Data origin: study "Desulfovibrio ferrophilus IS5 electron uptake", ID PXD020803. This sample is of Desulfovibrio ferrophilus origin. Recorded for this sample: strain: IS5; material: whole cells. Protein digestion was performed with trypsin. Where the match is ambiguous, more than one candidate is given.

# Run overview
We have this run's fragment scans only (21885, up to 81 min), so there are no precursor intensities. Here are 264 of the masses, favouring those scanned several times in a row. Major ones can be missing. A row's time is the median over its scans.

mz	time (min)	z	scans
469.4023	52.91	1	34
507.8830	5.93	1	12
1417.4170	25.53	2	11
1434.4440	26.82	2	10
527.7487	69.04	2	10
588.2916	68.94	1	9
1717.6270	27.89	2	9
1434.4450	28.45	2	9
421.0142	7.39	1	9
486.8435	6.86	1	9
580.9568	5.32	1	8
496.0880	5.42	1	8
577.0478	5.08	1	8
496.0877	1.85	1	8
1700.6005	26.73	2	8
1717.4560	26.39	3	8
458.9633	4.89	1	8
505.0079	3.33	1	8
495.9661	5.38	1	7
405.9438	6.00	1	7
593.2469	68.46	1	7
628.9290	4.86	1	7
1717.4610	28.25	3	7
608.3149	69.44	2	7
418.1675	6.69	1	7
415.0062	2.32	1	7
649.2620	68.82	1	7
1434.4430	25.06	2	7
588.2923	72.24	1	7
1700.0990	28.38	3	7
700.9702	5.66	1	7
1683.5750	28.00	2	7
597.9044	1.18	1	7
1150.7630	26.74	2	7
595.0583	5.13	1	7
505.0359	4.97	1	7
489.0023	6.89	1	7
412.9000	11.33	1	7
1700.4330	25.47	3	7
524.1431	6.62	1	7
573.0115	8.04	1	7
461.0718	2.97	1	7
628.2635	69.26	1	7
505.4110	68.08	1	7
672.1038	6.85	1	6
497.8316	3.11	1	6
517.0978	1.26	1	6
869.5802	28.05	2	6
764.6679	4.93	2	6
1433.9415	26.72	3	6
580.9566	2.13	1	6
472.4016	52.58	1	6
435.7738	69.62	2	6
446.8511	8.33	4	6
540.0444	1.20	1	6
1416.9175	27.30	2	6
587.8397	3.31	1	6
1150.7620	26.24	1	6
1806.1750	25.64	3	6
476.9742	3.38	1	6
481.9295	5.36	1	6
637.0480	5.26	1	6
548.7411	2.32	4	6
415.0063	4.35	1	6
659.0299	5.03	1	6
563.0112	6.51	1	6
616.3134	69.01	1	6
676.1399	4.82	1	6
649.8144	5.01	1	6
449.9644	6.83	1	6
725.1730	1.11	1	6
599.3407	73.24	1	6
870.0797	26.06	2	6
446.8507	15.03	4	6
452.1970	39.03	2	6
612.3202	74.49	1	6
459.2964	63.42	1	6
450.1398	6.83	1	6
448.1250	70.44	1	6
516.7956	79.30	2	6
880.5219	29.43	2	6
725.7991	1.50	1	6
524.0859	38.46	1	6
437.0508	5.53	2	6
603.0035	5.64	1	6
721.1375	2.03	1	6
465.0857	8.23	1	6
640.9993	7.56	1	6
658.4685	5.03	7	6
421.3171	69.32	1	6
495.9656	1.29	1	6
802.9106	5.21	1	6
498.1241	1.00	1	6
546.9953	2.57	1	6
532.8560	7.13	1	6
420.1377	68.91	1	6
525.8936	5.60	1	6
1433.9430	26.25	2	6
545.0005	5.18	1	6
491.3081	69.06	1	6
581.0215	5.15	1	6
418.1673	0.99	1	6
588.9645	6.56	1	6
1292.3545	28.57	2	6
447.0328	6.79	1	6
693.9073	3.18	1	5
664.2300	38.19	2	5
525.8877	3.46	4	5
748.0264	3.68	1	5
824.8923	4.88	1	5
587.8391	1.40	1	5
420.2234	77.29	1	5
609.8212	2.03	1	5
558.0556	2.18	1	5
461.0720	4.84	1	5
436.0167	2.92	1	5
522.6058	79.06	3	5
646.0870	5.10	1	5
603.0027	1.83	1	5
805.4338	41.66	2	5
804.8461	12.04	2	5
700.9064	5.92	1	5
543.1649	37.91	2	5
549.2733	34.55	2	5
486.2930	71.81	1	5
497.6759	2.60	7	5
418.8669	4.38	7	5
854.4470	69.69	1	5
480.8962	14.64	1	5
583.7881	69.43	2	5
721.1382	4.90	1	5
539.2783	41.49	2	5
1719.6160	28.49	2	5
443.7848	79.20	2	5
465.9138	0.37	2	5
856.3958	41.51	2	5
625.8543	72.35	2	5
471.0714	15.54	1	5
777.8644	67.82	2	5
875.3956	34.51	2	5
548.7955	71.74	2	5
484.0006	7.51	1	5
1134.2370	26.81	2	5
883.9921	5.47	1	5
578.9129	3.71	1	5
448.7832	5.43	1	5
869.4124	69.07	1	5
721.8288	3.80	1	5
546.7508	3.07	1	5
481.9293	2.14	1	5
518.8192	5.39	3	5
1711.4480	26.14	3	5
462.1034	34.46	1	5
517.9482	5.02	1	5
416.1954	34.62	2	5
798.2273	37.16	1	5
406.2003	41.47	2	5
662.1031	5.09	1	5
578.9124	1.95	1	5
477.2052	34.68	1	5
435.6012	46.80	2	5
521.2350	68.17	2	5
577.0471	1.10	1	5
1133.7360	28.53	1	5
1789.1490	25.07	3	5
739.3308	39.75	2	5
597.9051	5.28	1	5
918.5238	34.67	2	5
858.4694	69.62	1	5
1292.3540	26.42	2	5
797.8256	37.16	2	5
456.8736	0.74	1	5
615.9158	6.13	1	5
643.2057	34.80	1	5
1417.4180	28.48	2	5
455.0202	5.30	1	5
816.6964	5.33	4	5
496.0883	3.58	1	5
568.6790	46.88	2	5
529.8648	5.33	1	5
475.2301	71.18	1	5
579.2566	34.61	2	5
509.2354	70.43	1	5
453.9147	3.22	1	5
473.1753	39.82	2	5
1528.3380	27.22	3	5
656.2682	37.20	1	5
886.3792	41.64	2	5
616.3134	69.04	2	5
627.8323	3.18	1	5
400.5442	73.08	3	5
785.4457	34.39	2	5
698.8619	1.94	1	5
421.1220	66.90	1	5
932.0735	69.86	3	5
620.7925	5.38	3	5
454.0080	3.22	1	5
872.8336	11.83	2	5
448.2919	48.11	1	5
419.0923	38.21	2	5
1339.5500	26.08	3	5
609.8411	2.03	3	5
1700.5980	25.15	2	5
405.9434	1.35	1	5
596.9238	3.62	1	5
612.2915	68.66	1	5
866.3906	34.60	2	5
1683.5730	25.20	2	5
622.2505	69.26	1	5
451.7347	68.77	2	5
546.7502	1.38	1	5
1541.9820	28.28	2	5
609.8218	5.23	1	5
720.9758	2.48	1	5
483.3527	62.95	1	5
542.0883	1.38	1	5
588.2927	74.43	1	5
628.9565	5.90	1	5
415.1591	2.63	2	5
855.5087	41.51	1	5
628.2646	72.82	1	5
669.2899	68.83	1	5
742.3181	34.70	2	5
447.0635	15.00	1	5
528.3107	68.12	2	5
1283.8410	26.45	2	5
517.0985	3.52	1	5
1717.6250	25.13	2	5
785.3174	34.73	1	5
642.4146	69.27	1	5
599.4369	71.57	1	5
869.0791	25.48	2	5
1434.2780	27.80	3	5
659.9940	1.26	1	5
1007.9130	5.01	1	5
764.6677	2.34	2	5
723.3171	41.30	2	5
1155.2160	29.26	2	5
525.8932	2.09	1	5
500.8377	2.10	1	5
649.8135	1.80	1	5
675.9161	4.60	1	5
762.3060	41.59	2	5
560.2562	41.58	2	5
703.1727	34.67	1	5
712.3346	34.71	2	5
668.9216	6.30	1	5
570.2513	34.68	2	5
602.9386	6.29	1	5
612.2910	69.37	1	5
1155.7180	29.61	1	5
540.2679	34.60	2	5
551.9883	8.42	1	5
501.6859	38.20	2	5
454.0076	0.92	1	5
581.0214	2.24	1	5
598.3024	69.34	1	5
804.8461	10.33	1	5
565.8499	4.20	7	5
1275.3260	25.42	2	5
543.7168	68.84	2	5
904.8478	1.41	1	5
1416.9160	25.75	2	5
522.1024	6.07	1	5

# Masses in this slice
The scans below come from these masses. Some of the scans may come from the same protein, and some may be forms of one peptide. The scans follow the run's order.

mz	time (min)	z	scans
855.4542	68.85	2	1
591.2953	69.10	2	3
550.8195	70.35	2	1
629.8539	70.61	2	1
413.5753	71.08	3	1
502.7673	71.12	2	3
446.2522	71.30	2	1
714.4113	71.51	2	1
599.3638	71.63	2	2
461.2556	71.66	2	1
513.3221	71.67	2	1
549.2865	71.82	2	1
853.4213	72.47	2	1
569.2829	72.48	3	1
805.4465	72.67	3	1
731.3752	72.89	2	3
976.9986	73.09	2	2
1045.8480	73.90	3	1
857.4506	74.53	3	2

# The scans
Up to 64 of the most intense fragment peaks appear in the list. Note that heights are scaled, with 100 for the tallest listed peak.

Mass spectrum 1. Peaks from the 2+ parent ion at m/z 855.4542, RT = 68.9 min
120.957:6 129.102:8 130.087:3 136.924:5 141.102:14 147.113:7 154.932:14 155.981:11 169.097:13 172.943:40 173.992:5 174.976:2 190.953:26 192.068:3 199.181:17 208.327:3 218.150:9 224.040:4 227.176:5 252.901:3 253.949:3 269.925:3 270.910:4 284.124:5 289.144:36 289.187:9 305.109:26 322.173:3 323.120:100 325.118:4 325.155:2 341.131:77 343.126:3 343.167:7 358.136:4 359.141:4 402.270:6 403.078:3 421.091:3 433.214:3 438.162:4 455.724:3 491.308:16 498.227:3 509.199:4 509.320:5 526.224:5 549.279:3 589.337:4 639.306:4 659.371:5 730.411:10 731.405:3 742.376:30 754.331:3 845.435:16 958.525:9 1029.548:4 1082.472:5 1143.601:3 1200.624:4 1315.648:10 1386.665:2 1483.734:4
Candidate: LIPAN(+0.98)GNAIDAGAEIAAK
P(correct): 0.90
Protein: Pyruvate/ketoisovalerate oxidoreductase (DFE_2668, A0A2Z6B1M8)
Fragment matches: y1 = 147.113; y2 = 218.150; y3 = 289.187; y4 = 402.270; y7 = 659.371; y8 = 730.411; y9 = 845.435; y10 = 958.525; y11 = 1029.548; y12 = 1143.601; y13 = 1200.624; y14 = 1315.648; y16 = 1483.734; y16^2 = 742.376; b2 = 227.176; y1-H2O = 129.102; y1-NH3 = 130.087; a2 = 199.181; internal PAN(+0.98) = 284.124; internal AN(+0.98)GN = 358.136; internal PAN(+0.98)GNA = 526.224

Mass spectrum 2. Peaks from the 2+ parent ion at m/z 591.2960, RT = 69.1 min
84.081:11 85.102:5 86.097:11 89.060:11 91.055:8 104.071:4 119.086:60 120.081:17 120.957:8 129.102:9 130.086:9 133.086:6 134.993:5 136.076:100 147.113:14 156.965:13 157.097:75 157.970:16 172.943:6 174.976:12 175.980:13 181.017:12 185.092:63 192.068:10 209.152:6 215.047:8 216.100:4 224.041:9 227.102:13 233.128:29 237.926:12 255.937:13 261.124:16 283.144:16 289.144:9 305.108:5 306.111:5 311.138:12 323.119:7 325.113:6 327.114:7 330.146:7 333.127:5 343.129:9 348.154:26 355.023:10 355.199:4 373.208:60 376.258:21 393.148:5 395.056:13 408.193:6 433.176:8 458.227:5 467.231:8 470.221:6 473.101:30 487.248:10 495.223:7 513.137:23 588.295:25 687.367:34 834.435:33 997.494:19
Candidate: SPYFVTNPEK
P(correct): 0.99
Protein: Chaperonin GroEL (groEL, A0A2Z6B343)
Fragment matches: y1 = 147.113; y3 = 373.208; y4 = 487.248; y5 = 588.295; y6 = 687.367; y7 = 834.435; y8 = 997.494; b2 = 185.092; b3 = 348.154; b4 = 495.223; y1-H2O = 129.102; y1-NH3 = 130.086; y3-H2O = 355.199; y4-NH3 = 470.221; b3-H2O = 330.146; a2 = 157.097; a4 = 467.231; internal TN = 216.100; internal PE = 227.102; internal PY-CO = 233.128; internal PY = 261.124; internal YF-CO = 283.144; internal YF = 311.138; internal PYF = 408.193; K-NH3 immonium = 84.081; F immonium = 120.081; Y immonium = 136.076

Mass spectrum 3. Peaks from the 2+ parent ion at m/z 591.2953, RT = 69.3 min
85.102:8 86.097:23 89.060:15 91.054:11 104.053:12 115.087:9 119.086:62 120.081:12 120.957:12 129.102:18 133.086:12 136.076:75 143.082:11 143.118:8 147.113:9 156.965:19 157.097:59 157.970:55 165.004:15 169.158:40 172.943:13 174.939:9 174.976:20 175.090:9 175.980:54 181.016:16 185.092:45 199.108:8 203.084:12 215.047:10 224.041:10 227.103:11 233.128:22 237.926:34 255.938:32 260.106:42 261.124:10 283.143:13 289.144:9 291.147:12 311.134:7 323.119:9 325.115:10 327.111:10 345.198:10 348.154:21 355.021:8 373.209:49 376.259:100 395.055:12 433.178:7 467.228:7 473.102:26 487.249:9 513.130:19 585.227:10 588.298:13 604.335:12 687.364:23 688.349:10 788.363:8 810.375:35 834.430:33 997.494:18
The same precursor as scan 2 and at about the same time. Recurring here: that scan's b3, y1, y3, y4, y5, y6, y7 and y8.
Candidate: SPYFVTNPEK
P(correct): 0.99
Protein: Chaperonin GroEL (groEL, A0A2Z6B343)
Fragment matches: y1 = 147.113; y3 = 373.209; y4 = 487.249; y5 = 588.298; y6 = 687.364; y7 = 834.430; y8 = 997.494; b2 = 185.092; b3 = 348.154; y1-H2O = 129.102; a2 = 157.097; F immonium = 120.081; Y immonium = 136.076

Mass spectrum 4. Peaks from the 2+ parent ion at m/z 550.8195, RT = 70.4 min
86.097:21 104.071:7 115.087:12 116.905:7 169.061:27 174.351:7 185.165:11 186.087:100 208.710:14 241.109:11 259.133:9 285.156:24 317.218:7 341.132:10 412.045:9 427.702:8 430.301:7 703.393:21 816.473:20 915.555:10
Candidate: GQVISADLGIK
P(correct): 0.99
Protein: Chaperonin GroEL (groEL, A0A2Z6B343)
Fragment matches: y3 = 317.218; y4 = 430.301; y7 = 703.393; y8 = 816.473; y9 = 915.555; b2 = 186.087; b3 = 285.156; b2-NH3 = 169.061; L/I immonium = 86.097

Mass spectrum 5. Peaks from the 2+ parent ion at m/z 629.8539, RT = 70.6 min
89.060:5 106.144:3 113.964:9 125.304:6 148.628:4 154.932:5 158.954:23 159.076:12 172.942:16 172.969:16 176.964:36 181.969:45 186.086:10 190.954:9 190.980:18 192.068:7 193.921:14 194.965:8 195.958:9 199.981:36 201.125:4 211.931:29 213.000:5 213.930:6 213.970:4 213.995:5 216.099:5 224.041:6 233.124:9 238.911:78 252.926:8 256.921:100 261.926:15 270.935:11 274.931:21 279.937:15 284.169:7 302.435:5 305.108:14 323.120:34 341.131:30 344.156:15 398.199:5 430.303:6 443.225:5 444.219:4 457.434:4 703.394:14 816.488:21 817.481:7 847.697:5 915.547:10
Relative to scan 4, this peptide measures about 158.07 Da heavier. Shared peaks include that scan's y4, y7, y8 and y9. Shifted by that mass: scan 4's b2 to 344.156 (b4 here), b3 to 443.225 (b5 here).
Candidate: TGGQVISADLGIK
P(correct): 0.90
Protein: Chaperonin GroEL (groEL, A0A2Z6B343)
Fragment matches: y4 = 430.303; y7 = 703.394; y8 = 816.488; y9 = 915.547; b2 = 159.076; b3 = 216.099; b4 = 344.156; b5 = 443.225

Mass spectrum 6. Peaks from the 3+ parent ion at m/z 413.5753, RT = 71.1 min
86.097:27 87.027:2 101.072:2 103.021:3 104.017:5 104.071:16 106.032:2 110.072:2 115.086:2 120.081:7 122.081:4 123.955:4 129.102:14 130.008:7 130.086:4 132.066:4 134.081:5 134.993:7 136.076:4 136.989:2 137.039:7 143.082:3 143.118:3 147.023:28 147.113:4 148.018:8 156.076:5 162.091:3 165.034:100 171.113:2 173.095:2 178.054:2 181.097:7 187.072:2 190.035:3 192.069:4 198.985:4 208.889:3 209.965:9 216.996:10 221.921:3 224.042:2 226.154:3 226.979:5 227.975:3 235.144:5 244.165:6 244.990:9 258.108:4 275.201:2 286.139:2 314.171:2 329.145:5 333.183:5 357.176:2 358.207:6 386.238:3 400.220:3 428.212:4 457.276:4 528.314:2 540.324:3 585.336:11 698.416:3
Candidate: AADAVLLGAVGGPK
P(correct): 0.99
Protein: 3-isopropylmalate dehydrogenase (leuB, A0A2Z6AYL1)
Fragment matches: y1 = 147.113; y2 = 244.165; y4 = 358.207; y5 = 457.276; y6 = 528.314; y7 = 585.336; y8 = 698.416; b2 = 143.082; b3 = 258.108; b4 = 329.145; b5 = 428.212; y1-H2O = 129.102; y1-NH3 = 130.086; y2-H2O = 226.154; a2 = 115.086; a5 = 400.220; L/I immonium = 86.097

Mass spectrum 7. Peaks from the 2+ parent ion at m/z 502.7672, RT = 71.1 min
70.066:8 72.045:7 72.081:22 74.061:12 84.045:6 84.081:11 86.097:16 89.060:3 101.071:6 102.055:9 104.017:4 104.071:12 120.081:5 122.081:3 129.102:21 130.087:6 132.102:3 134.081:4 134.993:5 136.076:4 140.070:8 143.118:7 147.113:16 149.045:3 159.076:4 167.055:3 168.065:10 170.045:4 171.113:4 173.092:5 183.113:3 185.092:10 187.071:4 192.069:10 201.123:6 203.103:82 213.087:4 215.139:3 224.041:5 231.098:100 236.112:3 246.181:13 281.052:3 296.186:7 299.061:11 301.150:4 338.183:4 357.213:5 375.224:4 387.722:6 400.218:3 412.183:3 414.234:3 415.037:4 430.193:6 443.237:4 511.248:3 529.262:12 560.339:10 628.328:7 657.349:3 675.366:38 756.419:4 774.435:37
Candidate: TEVN(+0.98)GKEVK
P(correct): 0.99
Protein: Sulfite reductase, dissimilatory-type beta subunit (DFE_3071, A0A2Z6B2Q5)
Fragment matches: y1 = 147.113; y2 = 246.181; y3 = 375.224; y5 = 560.339; y6 = 675.366; y6^2 = 338.183; y7 = 774.435; y7^2 = 387.722; b2 = 231.098; y1-H2O = 129.102; y1-NH3 = 130.087; y3-H2O = 357.213; y7-H2O = 756.419; y8-H2O^2 = 443.237; b2-H2O = 213.087; a1 = 74.061; a2 = 203.103; internal N(+0.98)GK = 301.150; internal VN(+0.98)GK = 400.218; internal GKEV = 414.234; internal N(+0.98)GKE = 430.193; V immonium = 72.081; E-H2O immonium = 84.045; K-NH3 immonium = 84.081; E immonium = 102.055

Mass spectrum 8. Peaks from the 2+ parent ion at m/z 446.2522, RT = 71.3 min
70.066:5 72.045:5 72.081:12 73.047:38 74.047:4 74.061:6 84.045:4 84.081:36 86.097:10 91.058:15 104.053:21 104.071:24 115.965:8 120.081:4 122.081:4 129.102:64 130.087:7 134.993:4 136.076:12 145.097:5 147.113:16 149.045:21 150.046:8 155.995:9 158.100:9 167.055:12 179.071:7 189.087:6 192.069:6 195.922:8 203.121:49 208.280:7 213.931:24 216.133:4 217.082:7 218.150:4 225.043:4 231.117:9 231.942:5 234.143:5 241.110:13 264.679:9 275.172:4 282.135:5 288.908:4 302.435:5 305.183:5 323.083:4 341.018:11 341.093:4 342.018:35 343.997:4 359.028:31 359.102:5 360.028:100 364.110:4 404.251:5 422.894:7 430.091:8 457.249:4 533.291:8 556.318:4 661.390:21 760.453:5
Candidate: MVKEVASK
P(correct): 0.98
Protein: Chaperonin GroEL (groEL, A0A2Z6B343)
Fragment matches: y1 = 147.113; y2 = 234.143; y3 = 305.183; y4 = 404.251; y5 = 533.291; y6 = 661.390; y7 = 760.453; b2 = 231.117; y1-H2O = 129.102; y1-NH3 = 130.087; y2-H2O = 216.133; a2 = 203.121; V immonium = 72.081; E-H2O immonium = 84.045; K-NH3 immonium = 84.081; M immonium = 104.053

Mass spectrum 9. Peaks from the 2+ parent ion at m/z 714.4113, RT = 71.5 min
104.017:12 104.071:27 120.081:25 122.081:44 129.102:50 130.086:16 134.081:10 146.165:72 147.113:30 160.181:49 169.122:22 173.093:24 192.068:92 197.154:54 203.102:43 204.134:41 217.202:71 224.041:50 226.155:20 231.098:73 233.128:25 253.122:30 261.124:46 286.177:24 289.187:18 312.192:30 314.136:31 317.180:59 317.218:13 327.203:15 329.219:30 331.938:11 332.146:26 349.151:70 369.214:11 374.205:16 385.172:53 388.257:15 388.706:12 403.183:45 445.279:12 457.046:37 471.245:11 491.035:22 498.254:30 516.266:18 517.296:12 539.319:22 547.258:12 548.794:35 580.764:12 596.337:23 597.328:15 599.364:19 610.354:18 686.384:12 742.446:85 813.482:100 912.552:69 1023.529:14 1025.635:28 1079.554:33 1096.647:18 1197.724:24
Candidate: TETALVAPKEALGK
P(correct): 0.99
Protein: Dissimilatory adenylylsulfate reductase beta subunit (DFE_2055, A0A2Z6AZT1)
Fragment matches: y1 = 147.113; y2 = 204.134; y3 = 317.218; y4 = 388.257; y5 = 517.296; y7 = 742.446; y8 = 813.482; y9 = 912.552; y10 = 1025.635; y12 = 1197.724; y12^2 = 599.364; b2 = 231.098; b3 = 332.146; b4 = 403.183; b5 = 516.266; y1-H2O = 129.102; y1-NH3 = 130.086; b3-H2O = 314.136; b4-H2O = 385.172; b5-H2O = 498.254; b6-H2O = 597.328; b10-NH3 = 1023.529; a2 = 203.102; internal TAL = 286.177; internal PKEAL = 539.319; internal PKEALG = 596.337

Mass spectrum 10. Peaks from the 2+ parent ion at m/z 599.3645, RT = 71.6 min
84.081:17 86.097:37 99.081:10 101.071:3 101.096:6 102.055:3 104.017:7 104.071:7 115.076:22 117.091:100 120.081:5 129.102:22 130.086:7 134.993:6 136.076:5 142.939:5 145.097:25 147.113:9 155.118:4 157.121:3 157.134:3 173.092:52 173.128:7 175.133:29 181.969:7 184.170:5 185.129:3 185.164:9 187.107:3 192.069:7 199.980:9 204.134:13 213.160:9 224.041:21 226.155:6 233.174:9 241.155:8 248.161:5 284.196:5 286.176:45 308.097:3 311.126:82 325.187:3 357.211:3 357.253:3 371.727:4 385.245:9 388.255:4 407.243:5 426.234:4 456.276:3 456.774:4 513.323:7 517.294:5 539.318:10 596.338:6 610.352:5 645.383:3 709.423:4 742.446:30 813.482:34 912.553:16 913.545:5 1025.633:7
Against scan 9, the neutral mass is about 230.09 Da lighter. Shared peaks include that scan's y1, y2, y4, y5, y7, y8, y9 and y10. Moved by the same mass: scan 9's b4 to 173.092 (b2 here), b5 to 286.176 (b3 here).
Candidate: TALVAPKEALGK
P(correct): 0.99
Protein: Dissimilatory adenylylsulfate reductase beta subunit (DFE_2055, A0A2Z6AZT1)
Fragment matches: y1 = 147.113; y2 = 204.134; y4 = 388.255; y5 = 517.294; y7 = 742.446; y7^2 = 371.727; y8 = 813.482; y8^2 = 407.243; y9 = 912.553; y9^2 = 456.774; y10 = 1025.633; y10^2 = 513.323; b2 = 173.092; b3 = 286.176; b4 = 385.245; b5 = 456.276; y1-H2O = 129.102; y1-NH3 = 130.086; y2-NH3 = 187.107; a2 = 145.097; internal ALV = 284.196; internal APKE = 426.234; internal PKEAL = 539.318; internal PKEALG = 596.338; K-NH3 immonium = 84.081; L/I immonium = 86.097; E immonium = 102.055

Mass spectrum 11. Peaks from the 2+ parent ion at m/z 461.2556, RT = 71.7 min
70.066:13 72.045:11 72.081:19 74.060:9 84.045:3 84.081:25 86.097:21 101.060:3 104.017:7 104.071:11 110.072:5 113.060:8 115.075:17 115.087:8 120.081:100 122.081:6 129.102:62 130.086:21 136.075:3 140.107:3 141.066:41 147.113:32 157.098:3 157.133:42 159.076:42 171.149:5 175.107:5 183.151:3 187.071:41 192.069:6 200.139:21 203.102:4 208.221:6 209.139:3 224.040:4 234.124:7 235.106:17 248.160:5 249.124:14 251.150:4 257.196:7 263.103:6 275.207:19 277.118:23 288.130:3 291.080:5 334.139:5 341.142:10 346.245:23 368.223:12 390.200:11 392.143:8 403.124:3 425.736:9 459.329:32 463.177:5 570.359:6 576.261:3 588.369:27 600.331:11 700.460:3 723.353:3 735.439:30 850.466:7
Candidate: ADFELAKK
P(correct): 0.99
Protein: Family 3 extracellular solute-binding protein (DFE_0799, A0A2Z6AWF3)
Fragment matches: y1 = 147.113; y2 = 275.207; y3 = 346.245; y4 = 459.329; y5 = 588.369; y6 = 735.439; y6^2 = 368.223; y7 = 850.466; y7^2 = 425.736; b2 = 187.071; b3 = 334.139; b4 = 463.177; b5 = 576.261; y1-H2O = 129.102; y1-NH3 = 130.086; y2-H2O = 257.196; y5-H2O = 570.359; a2 = 159.076; internal AK = 200.139; internal DF-CO = 235.106; internal FE-CO = 249.124; internal DF = 263.103; internal FE = 277.118; internal FEL = 390.200; internal DFE = 392.143; E-H2O immonium = 84.045; K-NH3 immonium = 84.081; L/I immonium = 86.097; F immonium = 120.081

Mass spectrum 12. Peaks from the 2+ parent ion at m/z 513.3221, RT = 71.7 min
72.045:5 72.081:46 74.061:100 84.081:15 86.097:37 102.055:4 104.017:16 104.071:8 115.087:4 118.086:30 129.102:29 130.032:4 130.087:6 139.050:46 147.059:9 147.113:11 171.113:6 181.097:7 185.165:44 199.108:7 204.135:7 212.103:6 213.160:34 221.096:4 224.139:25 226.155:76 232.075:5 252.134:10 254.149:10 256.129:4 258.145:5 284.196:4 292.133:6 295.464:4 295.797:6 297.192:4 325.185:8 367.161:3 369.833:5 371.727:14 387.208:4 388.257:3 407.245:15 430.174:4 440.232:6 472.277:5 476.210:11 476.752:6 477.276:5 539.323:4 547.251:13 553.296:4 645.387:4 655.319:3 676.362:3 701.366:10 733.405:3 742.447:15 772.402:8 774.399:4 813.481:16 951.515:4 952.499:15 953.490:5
Against scan 10, this peptide measures about 172.08 Da lighter. Shared peaks include scan 10's y1, y2, y4, y7, y7^2, y8 and y8^2. Shifted by that mass: that scan's b4 to 213.160 (b2 here), b5 to 284.196 (b3 here).
Candidate: LVAPKEALGK
P(correct): 0.99
Protein: Dissimilatory adenylylsulfate reductase beta subunit (DFE_2055, A0A2Z6AZT1)
Fragment matches: y1 = 147.113; y2 = 204.135; y4 = 388.257; y6 = 645.387; y7 = 742.447; y7^2 = 371.727; y8 = 813.481; y8^2 = 407.245; b2 = 213.160; b3 = 284.196; y1-H2O = 129.102; y1-NH3 = 130.087; a2 = 185.165; internal APK = 297.192; V immonium = 72.081; K-NH3 immonium = 84.081; L/I immonium = 86.097; E immonium = 102.055

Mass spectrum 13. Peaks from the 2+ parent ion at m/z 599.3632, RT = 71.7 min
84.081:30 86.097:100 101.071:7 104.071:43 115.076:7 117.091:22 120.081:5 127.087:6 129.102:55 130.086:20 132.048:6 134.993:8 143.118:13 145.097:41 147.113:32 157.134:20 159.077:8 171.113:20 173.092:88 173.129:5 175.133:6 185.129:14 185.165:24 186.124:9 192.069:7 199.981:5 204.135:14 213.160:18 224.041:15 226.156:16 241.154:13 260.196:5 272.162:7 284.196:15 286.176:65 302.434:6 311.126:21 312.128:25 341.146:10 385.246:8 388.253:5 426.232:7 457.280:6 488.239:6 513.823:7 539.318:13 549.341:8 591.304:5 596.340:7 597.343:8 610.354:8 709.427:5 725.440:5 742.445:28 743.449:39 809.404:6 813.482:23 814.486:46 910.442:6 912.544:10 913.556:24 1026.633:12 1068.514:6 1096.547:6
The same precursor as scan 10 and at about the same time. The peaks in common include that scan's b3, b4, y1, y2, y4, y7, y8 and y9.
Candidate: TALVAPKEALGK
P(correct): 0.99
Protein: Dissimilatory adenylylsulfate reductase beta subunit (DFE_2055, A0A2Z6AZT1)
Fragment matches: y1 = 147.113; y2 = 204.135; y4 = 388.253; y7 = 742.445; y8 = 813.482; y9 = 912.544; b2 = 173.092; b3 = 286.176; b4 = 385.246; y1-H2O = 129.102; y1-NH3 = 130.086; y2-H2O = 186.124; a2 = 145.097; internal ALV = 284.196; internal APKE = 426.232; internal PKEAL = 539.318; internal PKEALG = 596.340; K-NH3 immonium = 84.081; L/I immonium = 86.097

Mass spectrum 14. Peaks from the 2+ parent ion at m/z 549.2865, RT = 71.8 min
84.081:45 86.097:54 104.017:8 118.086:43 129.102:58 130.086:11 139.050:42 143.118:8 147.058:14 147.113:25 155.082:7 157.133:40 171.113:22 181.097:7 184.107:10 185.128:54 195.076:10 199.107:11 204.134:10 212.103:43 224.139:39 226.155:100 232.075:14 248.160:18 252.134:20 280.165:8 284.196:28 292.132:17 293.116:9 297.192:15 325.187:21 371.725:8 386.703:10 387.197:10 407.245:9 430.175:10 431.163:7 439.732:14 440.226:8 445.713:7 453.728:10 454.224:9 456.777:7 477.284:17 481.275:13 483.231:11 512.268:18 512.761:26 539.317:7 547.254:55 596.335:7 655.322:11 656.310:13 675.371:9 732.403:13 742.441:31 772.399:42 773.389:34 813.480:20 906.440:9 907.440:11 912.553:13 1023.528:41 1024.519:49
Candidate: none found

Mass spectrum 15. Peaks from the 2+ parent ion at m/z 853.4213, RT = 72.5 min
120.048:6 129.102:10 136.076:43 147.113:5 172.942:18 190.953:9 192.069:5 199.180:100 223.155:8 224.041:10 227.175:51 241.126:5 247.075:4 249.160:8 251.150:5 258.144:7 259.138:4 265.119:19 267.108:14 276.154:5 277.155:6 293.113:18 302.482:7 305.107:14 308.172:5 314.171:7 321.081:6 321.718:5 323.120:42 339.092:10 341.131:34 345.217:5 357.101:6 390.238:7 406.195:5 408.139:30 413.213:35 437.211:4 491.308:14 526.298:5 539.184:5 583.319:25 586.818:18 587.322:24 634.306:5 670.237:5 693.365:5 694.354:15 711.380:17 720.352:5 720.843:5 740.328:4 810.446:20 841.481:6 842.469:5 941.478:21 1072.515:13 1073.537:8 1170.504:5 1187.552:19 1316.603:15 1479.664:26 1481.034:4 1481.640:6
Candidate: IIYEDMMVQGIHEK
P(correct): 0.99
Protein: Quinone-interacting membrane-bound oxidoreductase (DFE_2058, A0A2Z6AZW6)
Fragment matches: y1 = 147.113; y2 = 276.154; y3 = 413.213; y4 = 526.298; y5 = 583.319; y6 = 711.380; y7 = 810.446; y8 = 941.478; y9 = 1072.515; y10 = 1187.552; y11 = 1316.603; y12 = 1479.664; y12^2 = 740.328; b2 = 227.175; b3 = 390.238; b5 = 634.306; y1-H2O = 129.102; y2-H2O = 258.144; y6-H2O = 693.365; y6-NH3 = 694.354; a2 = 199.180; internal IH-CO = 223.155; internal DM = 247.075; internal IY-CO = 249.160; internal IH = 251.150; internal YE-CO = 265.119; internal HE = 267.108; internal IY = 277.155; internal YE = 293.113; internal GIH = 308.172; internal IYE = 406.195; internal YED = 408.139; internal GIHE = 437.211; internal YEDM = 539.184; Y immonium = 136.076

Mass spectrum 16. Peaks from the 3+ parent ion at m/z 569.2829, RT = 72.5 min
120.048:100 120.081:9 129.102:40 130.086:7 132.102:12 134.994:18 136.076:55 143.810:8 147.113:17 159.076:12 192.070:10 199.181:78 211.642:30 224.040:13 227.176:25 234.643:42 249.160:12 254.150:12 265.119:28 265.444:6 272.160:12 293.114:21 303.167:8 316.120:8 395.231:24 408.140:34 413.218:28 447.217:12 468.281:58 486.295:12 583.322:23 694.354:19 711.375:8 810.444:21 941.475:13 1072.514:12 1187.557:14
Same neutral mass as scan 15, in a different charge state and at about the same time. The peaks in common include scan 15's y1, y3, y5, y6, y7, y8, y9 and y10.
Candidate: IIYEDMMVQGIHEK
P(correct): 0.99
Protein: Quinone-interacting membrane-bound oxidoreductase (DFE_2058, A0A2Z6AZW6)
Fragment matches: y1 = 147.113; y3 = 413.218; y5 = 583.322; y6 = 711.375; y7 = 810.444; y8 = 941.475; y9 = 1072.514; y10 = 1187.557; b2 = 227.176; y1-H2O = 129.102; y1-NH3 = 130.086; y6-NH3 = 694.354; a2 = 199.181; internal YED = 408.140; Y immonium = 136.076

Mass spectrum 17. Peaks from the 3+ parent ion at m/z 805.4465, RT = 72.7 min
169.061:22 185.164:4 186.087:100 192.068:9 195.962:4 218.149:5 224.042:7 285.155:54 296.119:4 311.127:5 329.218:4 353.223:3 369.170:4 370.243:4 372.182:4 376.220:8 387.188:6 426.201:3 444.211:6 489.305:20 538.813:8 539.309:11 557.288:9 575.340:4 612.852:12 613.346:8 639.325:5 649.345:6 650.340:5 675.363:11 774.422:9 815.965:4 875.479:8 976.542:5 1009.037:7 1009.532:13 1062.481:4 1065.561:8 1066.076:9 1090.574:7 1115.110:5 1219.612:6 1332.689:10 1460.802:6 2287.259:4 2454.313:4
Candidate: GQVISADLGIKLENTTVADLGTAK
P(correct): 0.99
Protein: Chaperonin GroEL (groEL, A0A2Z6B343)
Fragment matches: y2 = 218.149; y4 = 376.220; y5 = 489.305; y7 = 675.363; y8 = 774.422; y9 = 875.479; y10 = 976.542; y11 = 1090.574; y12 = 1219.612; y13 = 1332.689; y14 = 1460.802; y16^2 = 815.965; y20^2 = 1009.037; y22^2 = 1115.110; b2 = 186.087; b3 = 285.155; b2-NH3 = 169.061; internal ISAD = 387.188; y20^2+i = 1009.532

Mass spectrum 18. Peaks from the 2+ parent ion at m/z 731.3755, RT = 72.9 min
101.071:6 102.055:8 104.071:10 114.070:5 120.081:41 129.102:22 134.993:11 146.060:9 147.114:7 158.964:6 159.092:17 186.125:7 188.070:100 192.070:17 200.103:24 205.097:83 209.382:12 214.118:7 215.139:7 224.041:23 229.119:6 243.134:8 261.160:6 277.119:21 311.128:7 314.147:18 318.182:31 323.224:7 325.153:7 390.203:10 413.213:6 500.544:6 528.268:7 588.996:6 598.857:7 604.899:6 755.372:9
Candidate: AQNVGGEVLFELW
P(correct): 0.99
Protein: Small ribosomal subunit protein uS8 (rpsH, A0A2Z6AV75)
Fragment matches: y1 = 205.097; y2 = 318.182; b2 = 200.103; b3 = 314.147; b4 = 413.213; b8 = 755.372; internal VGG = 214.118; internal LFE = 390.203; Q immonium = 101.071; E immonium = 102.055; F immonium = 120.081; W immonium = 159.092

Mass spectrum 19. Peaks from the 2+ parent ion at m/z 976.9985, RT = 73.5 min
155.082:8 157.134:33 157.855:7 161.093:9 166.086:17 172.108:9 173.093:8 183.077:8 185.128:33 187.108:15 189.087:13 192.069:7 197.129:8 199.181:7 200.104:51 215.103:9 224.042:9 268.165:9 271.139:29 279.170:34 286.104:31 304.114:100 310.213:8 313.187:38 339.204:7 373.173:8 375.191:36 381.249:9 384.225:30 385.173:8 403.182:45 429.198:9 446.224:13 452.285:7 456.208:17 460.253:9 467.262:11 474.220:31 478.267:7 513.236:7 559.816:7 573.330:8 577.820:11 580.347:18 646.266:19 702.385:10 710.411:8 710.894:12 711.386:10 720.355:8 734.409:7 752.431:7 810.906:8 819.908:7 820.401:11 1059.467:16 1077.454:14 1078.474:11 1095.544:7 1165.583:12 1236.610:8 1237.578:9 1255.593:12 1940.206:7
Candidate: TSDVAGDGTTTATILAQAIF
P(correct): 0.90
Protein: Chaperonin GroEL (groEL, A0A2Z6B343)
Fragment matches: y1 = 166.086; y2 = 279.170; y4 = 478.267; b2 = 189.087; b3 = 304.114; b4 = 403.182; b5 = 474.220; b7 = 646.266; y4-H2O = 460.253; b3-H2O = 286.104; b4-H2O = 385.173; b5-H2O = 456.208; b6-H2O = 513.236; b12-H2O = 1059.467; a2 = 161.093; a5 = 446.224; internal AQA = 271.139; internal LAQ = 313.187; internal SDVA = 373.173; internal LAQA = 384.225

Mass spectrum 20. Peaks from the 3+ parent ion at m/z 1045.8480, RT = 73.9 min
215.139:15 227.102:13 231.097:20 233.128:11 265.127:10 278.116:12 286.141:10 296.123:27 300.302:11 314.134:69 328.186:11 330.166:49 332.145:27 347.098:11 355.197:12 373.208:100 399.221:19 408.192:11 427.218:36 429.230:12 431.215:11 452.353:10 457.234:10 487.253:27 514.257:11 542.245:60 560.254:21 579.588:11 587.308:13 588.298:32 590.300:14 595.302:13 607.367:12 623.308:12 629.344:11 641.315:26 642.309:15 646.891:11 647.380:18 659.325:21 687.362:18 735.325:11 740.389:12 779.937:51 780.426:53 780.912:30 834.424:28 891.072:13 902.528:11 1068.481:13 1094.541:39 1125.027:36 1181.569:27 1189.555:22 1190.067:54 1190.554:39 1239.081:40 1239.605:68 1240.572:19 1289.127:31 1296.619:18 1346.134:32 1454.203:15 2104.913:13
Relative to scan 2, this peptide measures about 1953.94 Da heavier. The peaks in common include scan 2's y3, y4, y5, y6 and y7.
Candidate: ETTLDVVEGMQFDRGYLSPYFVTNPEK
P(correct): 0.90
Protein: Chaperonin GroEL (groEL, A0A2Z6B343)
Fragment matches: y3 = 373.208; y4 = 487.253; y5 = 588.298; y6 = 687.362; y7 = 834.424; y9 = 1094.541; y10 = 1181.569; y19^2 = 1125.027; y20^2 = 1189.555; y21^2 = 1239.081; y23^2 = 1346.134; b2 = 231.097; b3 = 332.145; b5 = 560.254; b6 = 659.325; y3-H2O = 355.197; y5-NH3^2 = 286.141; b3-H2O = 314.134; b4-H2O = 427.218; b5-H2O = 542.245; b6-H2O = 641.315; b7-H2O = 740.389; internal TL = 215.139; internal PE = 227.102; internal LDV = 328.186; internal TLD = 330.166; internal PYF = 408.192; internal TLDV = 429.230; internal TTLD = 431.215; y20^2+i = 1190.067

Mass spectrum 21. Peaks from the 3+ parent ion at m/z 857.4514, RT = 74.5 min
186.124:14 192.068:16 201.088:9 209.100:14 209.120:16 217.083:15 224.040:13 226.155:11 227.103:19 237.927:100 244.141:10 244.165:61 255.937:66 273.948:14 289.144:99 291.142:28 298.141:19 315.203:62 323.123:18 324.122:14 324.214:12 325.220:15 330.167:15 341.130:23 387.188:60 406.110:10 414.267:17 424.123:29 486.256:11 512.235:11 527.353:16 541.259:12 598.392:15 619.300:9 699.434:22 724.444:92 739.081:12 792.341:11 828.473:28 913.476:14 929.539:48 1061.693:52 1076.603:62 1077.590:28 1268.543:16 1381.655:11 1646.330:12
Candidate: EGKPEPGDIESELLFTETALVAPK
P(correct): 0.99
Protein: Dissimilatory adenylylsulfate reductase beta subunit (DFE_2055, A0A2Z6AZT1)
Fragment matches: y2 = 244.165; y3 = 315.203; y4 = 414.267; y5 = 527.353; y6 = 598.392; y7 = 699.434; y8 = 828.473; y9 = 929.539; y10 = 1076.603; b5 = 541.259; b12 = 1268.543; b13 = 1381.655; y2-H2O = 226.155; b3-NH3 = 298.141; b8-H2O = 792.341; internal IES = 330.167; internal PGDIE = 512.235

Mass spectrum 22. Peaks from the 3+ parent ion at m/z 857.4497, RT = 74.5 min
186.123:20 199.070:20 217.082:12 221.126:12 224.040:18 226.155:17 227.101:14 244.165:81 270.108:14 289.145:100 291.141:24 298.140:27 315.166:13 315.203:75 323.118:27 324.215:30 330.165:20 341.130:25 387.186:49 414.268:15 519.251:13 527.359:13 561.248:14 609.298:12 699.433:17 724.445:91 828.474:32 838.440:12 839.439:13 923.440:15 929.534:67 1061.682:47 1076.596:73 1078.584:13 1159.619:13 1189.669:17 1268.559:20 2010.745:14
Same precursor as scan 21 and at about the same time. Recurring here: that scan's y2, y3, y4, y5, y7, y8, y9 and y10.
Candidate: EGKPEPGDIESELLFTETALVAPK
P(correct): 0.99
Protein: Dissimilatory adenylylsulfate reductase beta subunit (DFE_2055, A0A2Z6AZT1)
Fragment matches: y2 = 244.165; y3 = 315.203; y4 = 414.268; y5 = 527.359; y7 = 699.433; y8 = 828.474; y9 = 929.534; y10 = 1076.596; y11 = 1189.669; b3 = 315.166; b9 = 923.440; b12 = 1268.559; y2-H2O = 226.155; b3-NH3 = 298.140; b11-H2O^2 = 561.248; internal GK = 186.123; internal ES-H2O = 199.070; internal ES = 217.082; internal PE = 227.101; internal PGD = 270.108; internal IES = 330.165

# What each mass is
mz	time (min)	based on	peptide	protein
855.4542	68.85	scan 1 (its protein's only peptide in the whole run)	LIPAN(+0.98)GNAIDAGAEIAAK	Pyruvate/ketoisovalerate oxidoreductase (A0A2Z6B1M8) (rests on one peptide)
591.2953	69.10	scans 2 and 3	SPYFVTNPEK	groEL
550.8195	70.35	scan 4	GQVISADLGIK	groEL
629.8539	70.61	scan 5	TGGQVISADLGIK	groEL
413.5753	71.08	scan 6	AADAVLLGAVGGPK	leuB
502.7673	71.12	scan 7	TEVN(+0.98)GKEVK	Sulfite reductase, dissimilatory-type beta subunit (A0A2Z6B2Q5)
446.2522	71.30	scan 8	MVKEVASK	groEL
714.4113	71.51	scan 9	TETALVAPKEALGK	Dissimilatory adenylylsulfate reductase beta subunit (A0A2Z6AZT1)
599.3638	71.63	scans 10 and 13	TALVAPKEALGK	Dissimilatory adenylylsulfate reductase beta subunit (A0A2Z6AZT1)
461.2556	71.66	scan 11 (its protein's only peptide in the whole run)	ADFELAKK	Family 3 extracellular solute-binding protein (A0A2Z6AWF3) (rests on one peptide)
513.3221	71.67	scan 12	LVAPKEALGK	Dissimilatory adenylylsulfate reductase beta subunit (A0A2Z6AZT1)
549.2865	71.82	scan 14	not assigned	-
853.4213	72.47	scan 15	IIYEDMMVQGIHEK	Quinone-interacting membrane-bound oxidoreductase (A0A2Z6AZW6)
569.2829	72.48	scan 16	IIYEDMMVQGIHEK	Quinone-interacting membrane-bound oxidoreductase (A0A2Z6AZW6)
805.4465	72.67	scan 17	GQVISADLGIKLENTTVADLGTAK	groEL
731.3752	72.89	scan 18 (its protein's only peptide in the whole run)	AQNVGGEVLFELW	rpsH (rests on one peptide)
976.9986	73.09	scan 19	TSDVAGDGTTTATILAQAIF	groEL
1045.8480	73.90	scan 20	ETTLDVVEGMQFDRGYLSPYFVTNPEK	groEL
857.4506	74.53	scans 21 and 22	EGKPEPGDIESELLFTETALVAPK	Dissimilatory adenylylsulfate reductase beta subunit (A0A2Z6AZT1)

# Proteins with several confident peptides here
- Scans 2, 3, 4, 5, 8, 17, 19 and 20: 7 peptides of Chaperonin GroEL (groEL, A0A2Z6B343). These scans cover residues 72-99, 183-209 and 295-320 of its 548 residues.
- Scans 9, 10, 12, 13, 21 and 22: 4 peptides of Dissimilatory adenylylsulfate reductase beta subunit (DFE_2055, A0A2Z6AZT1). These scans cover residues 116-144 of its 168 residues.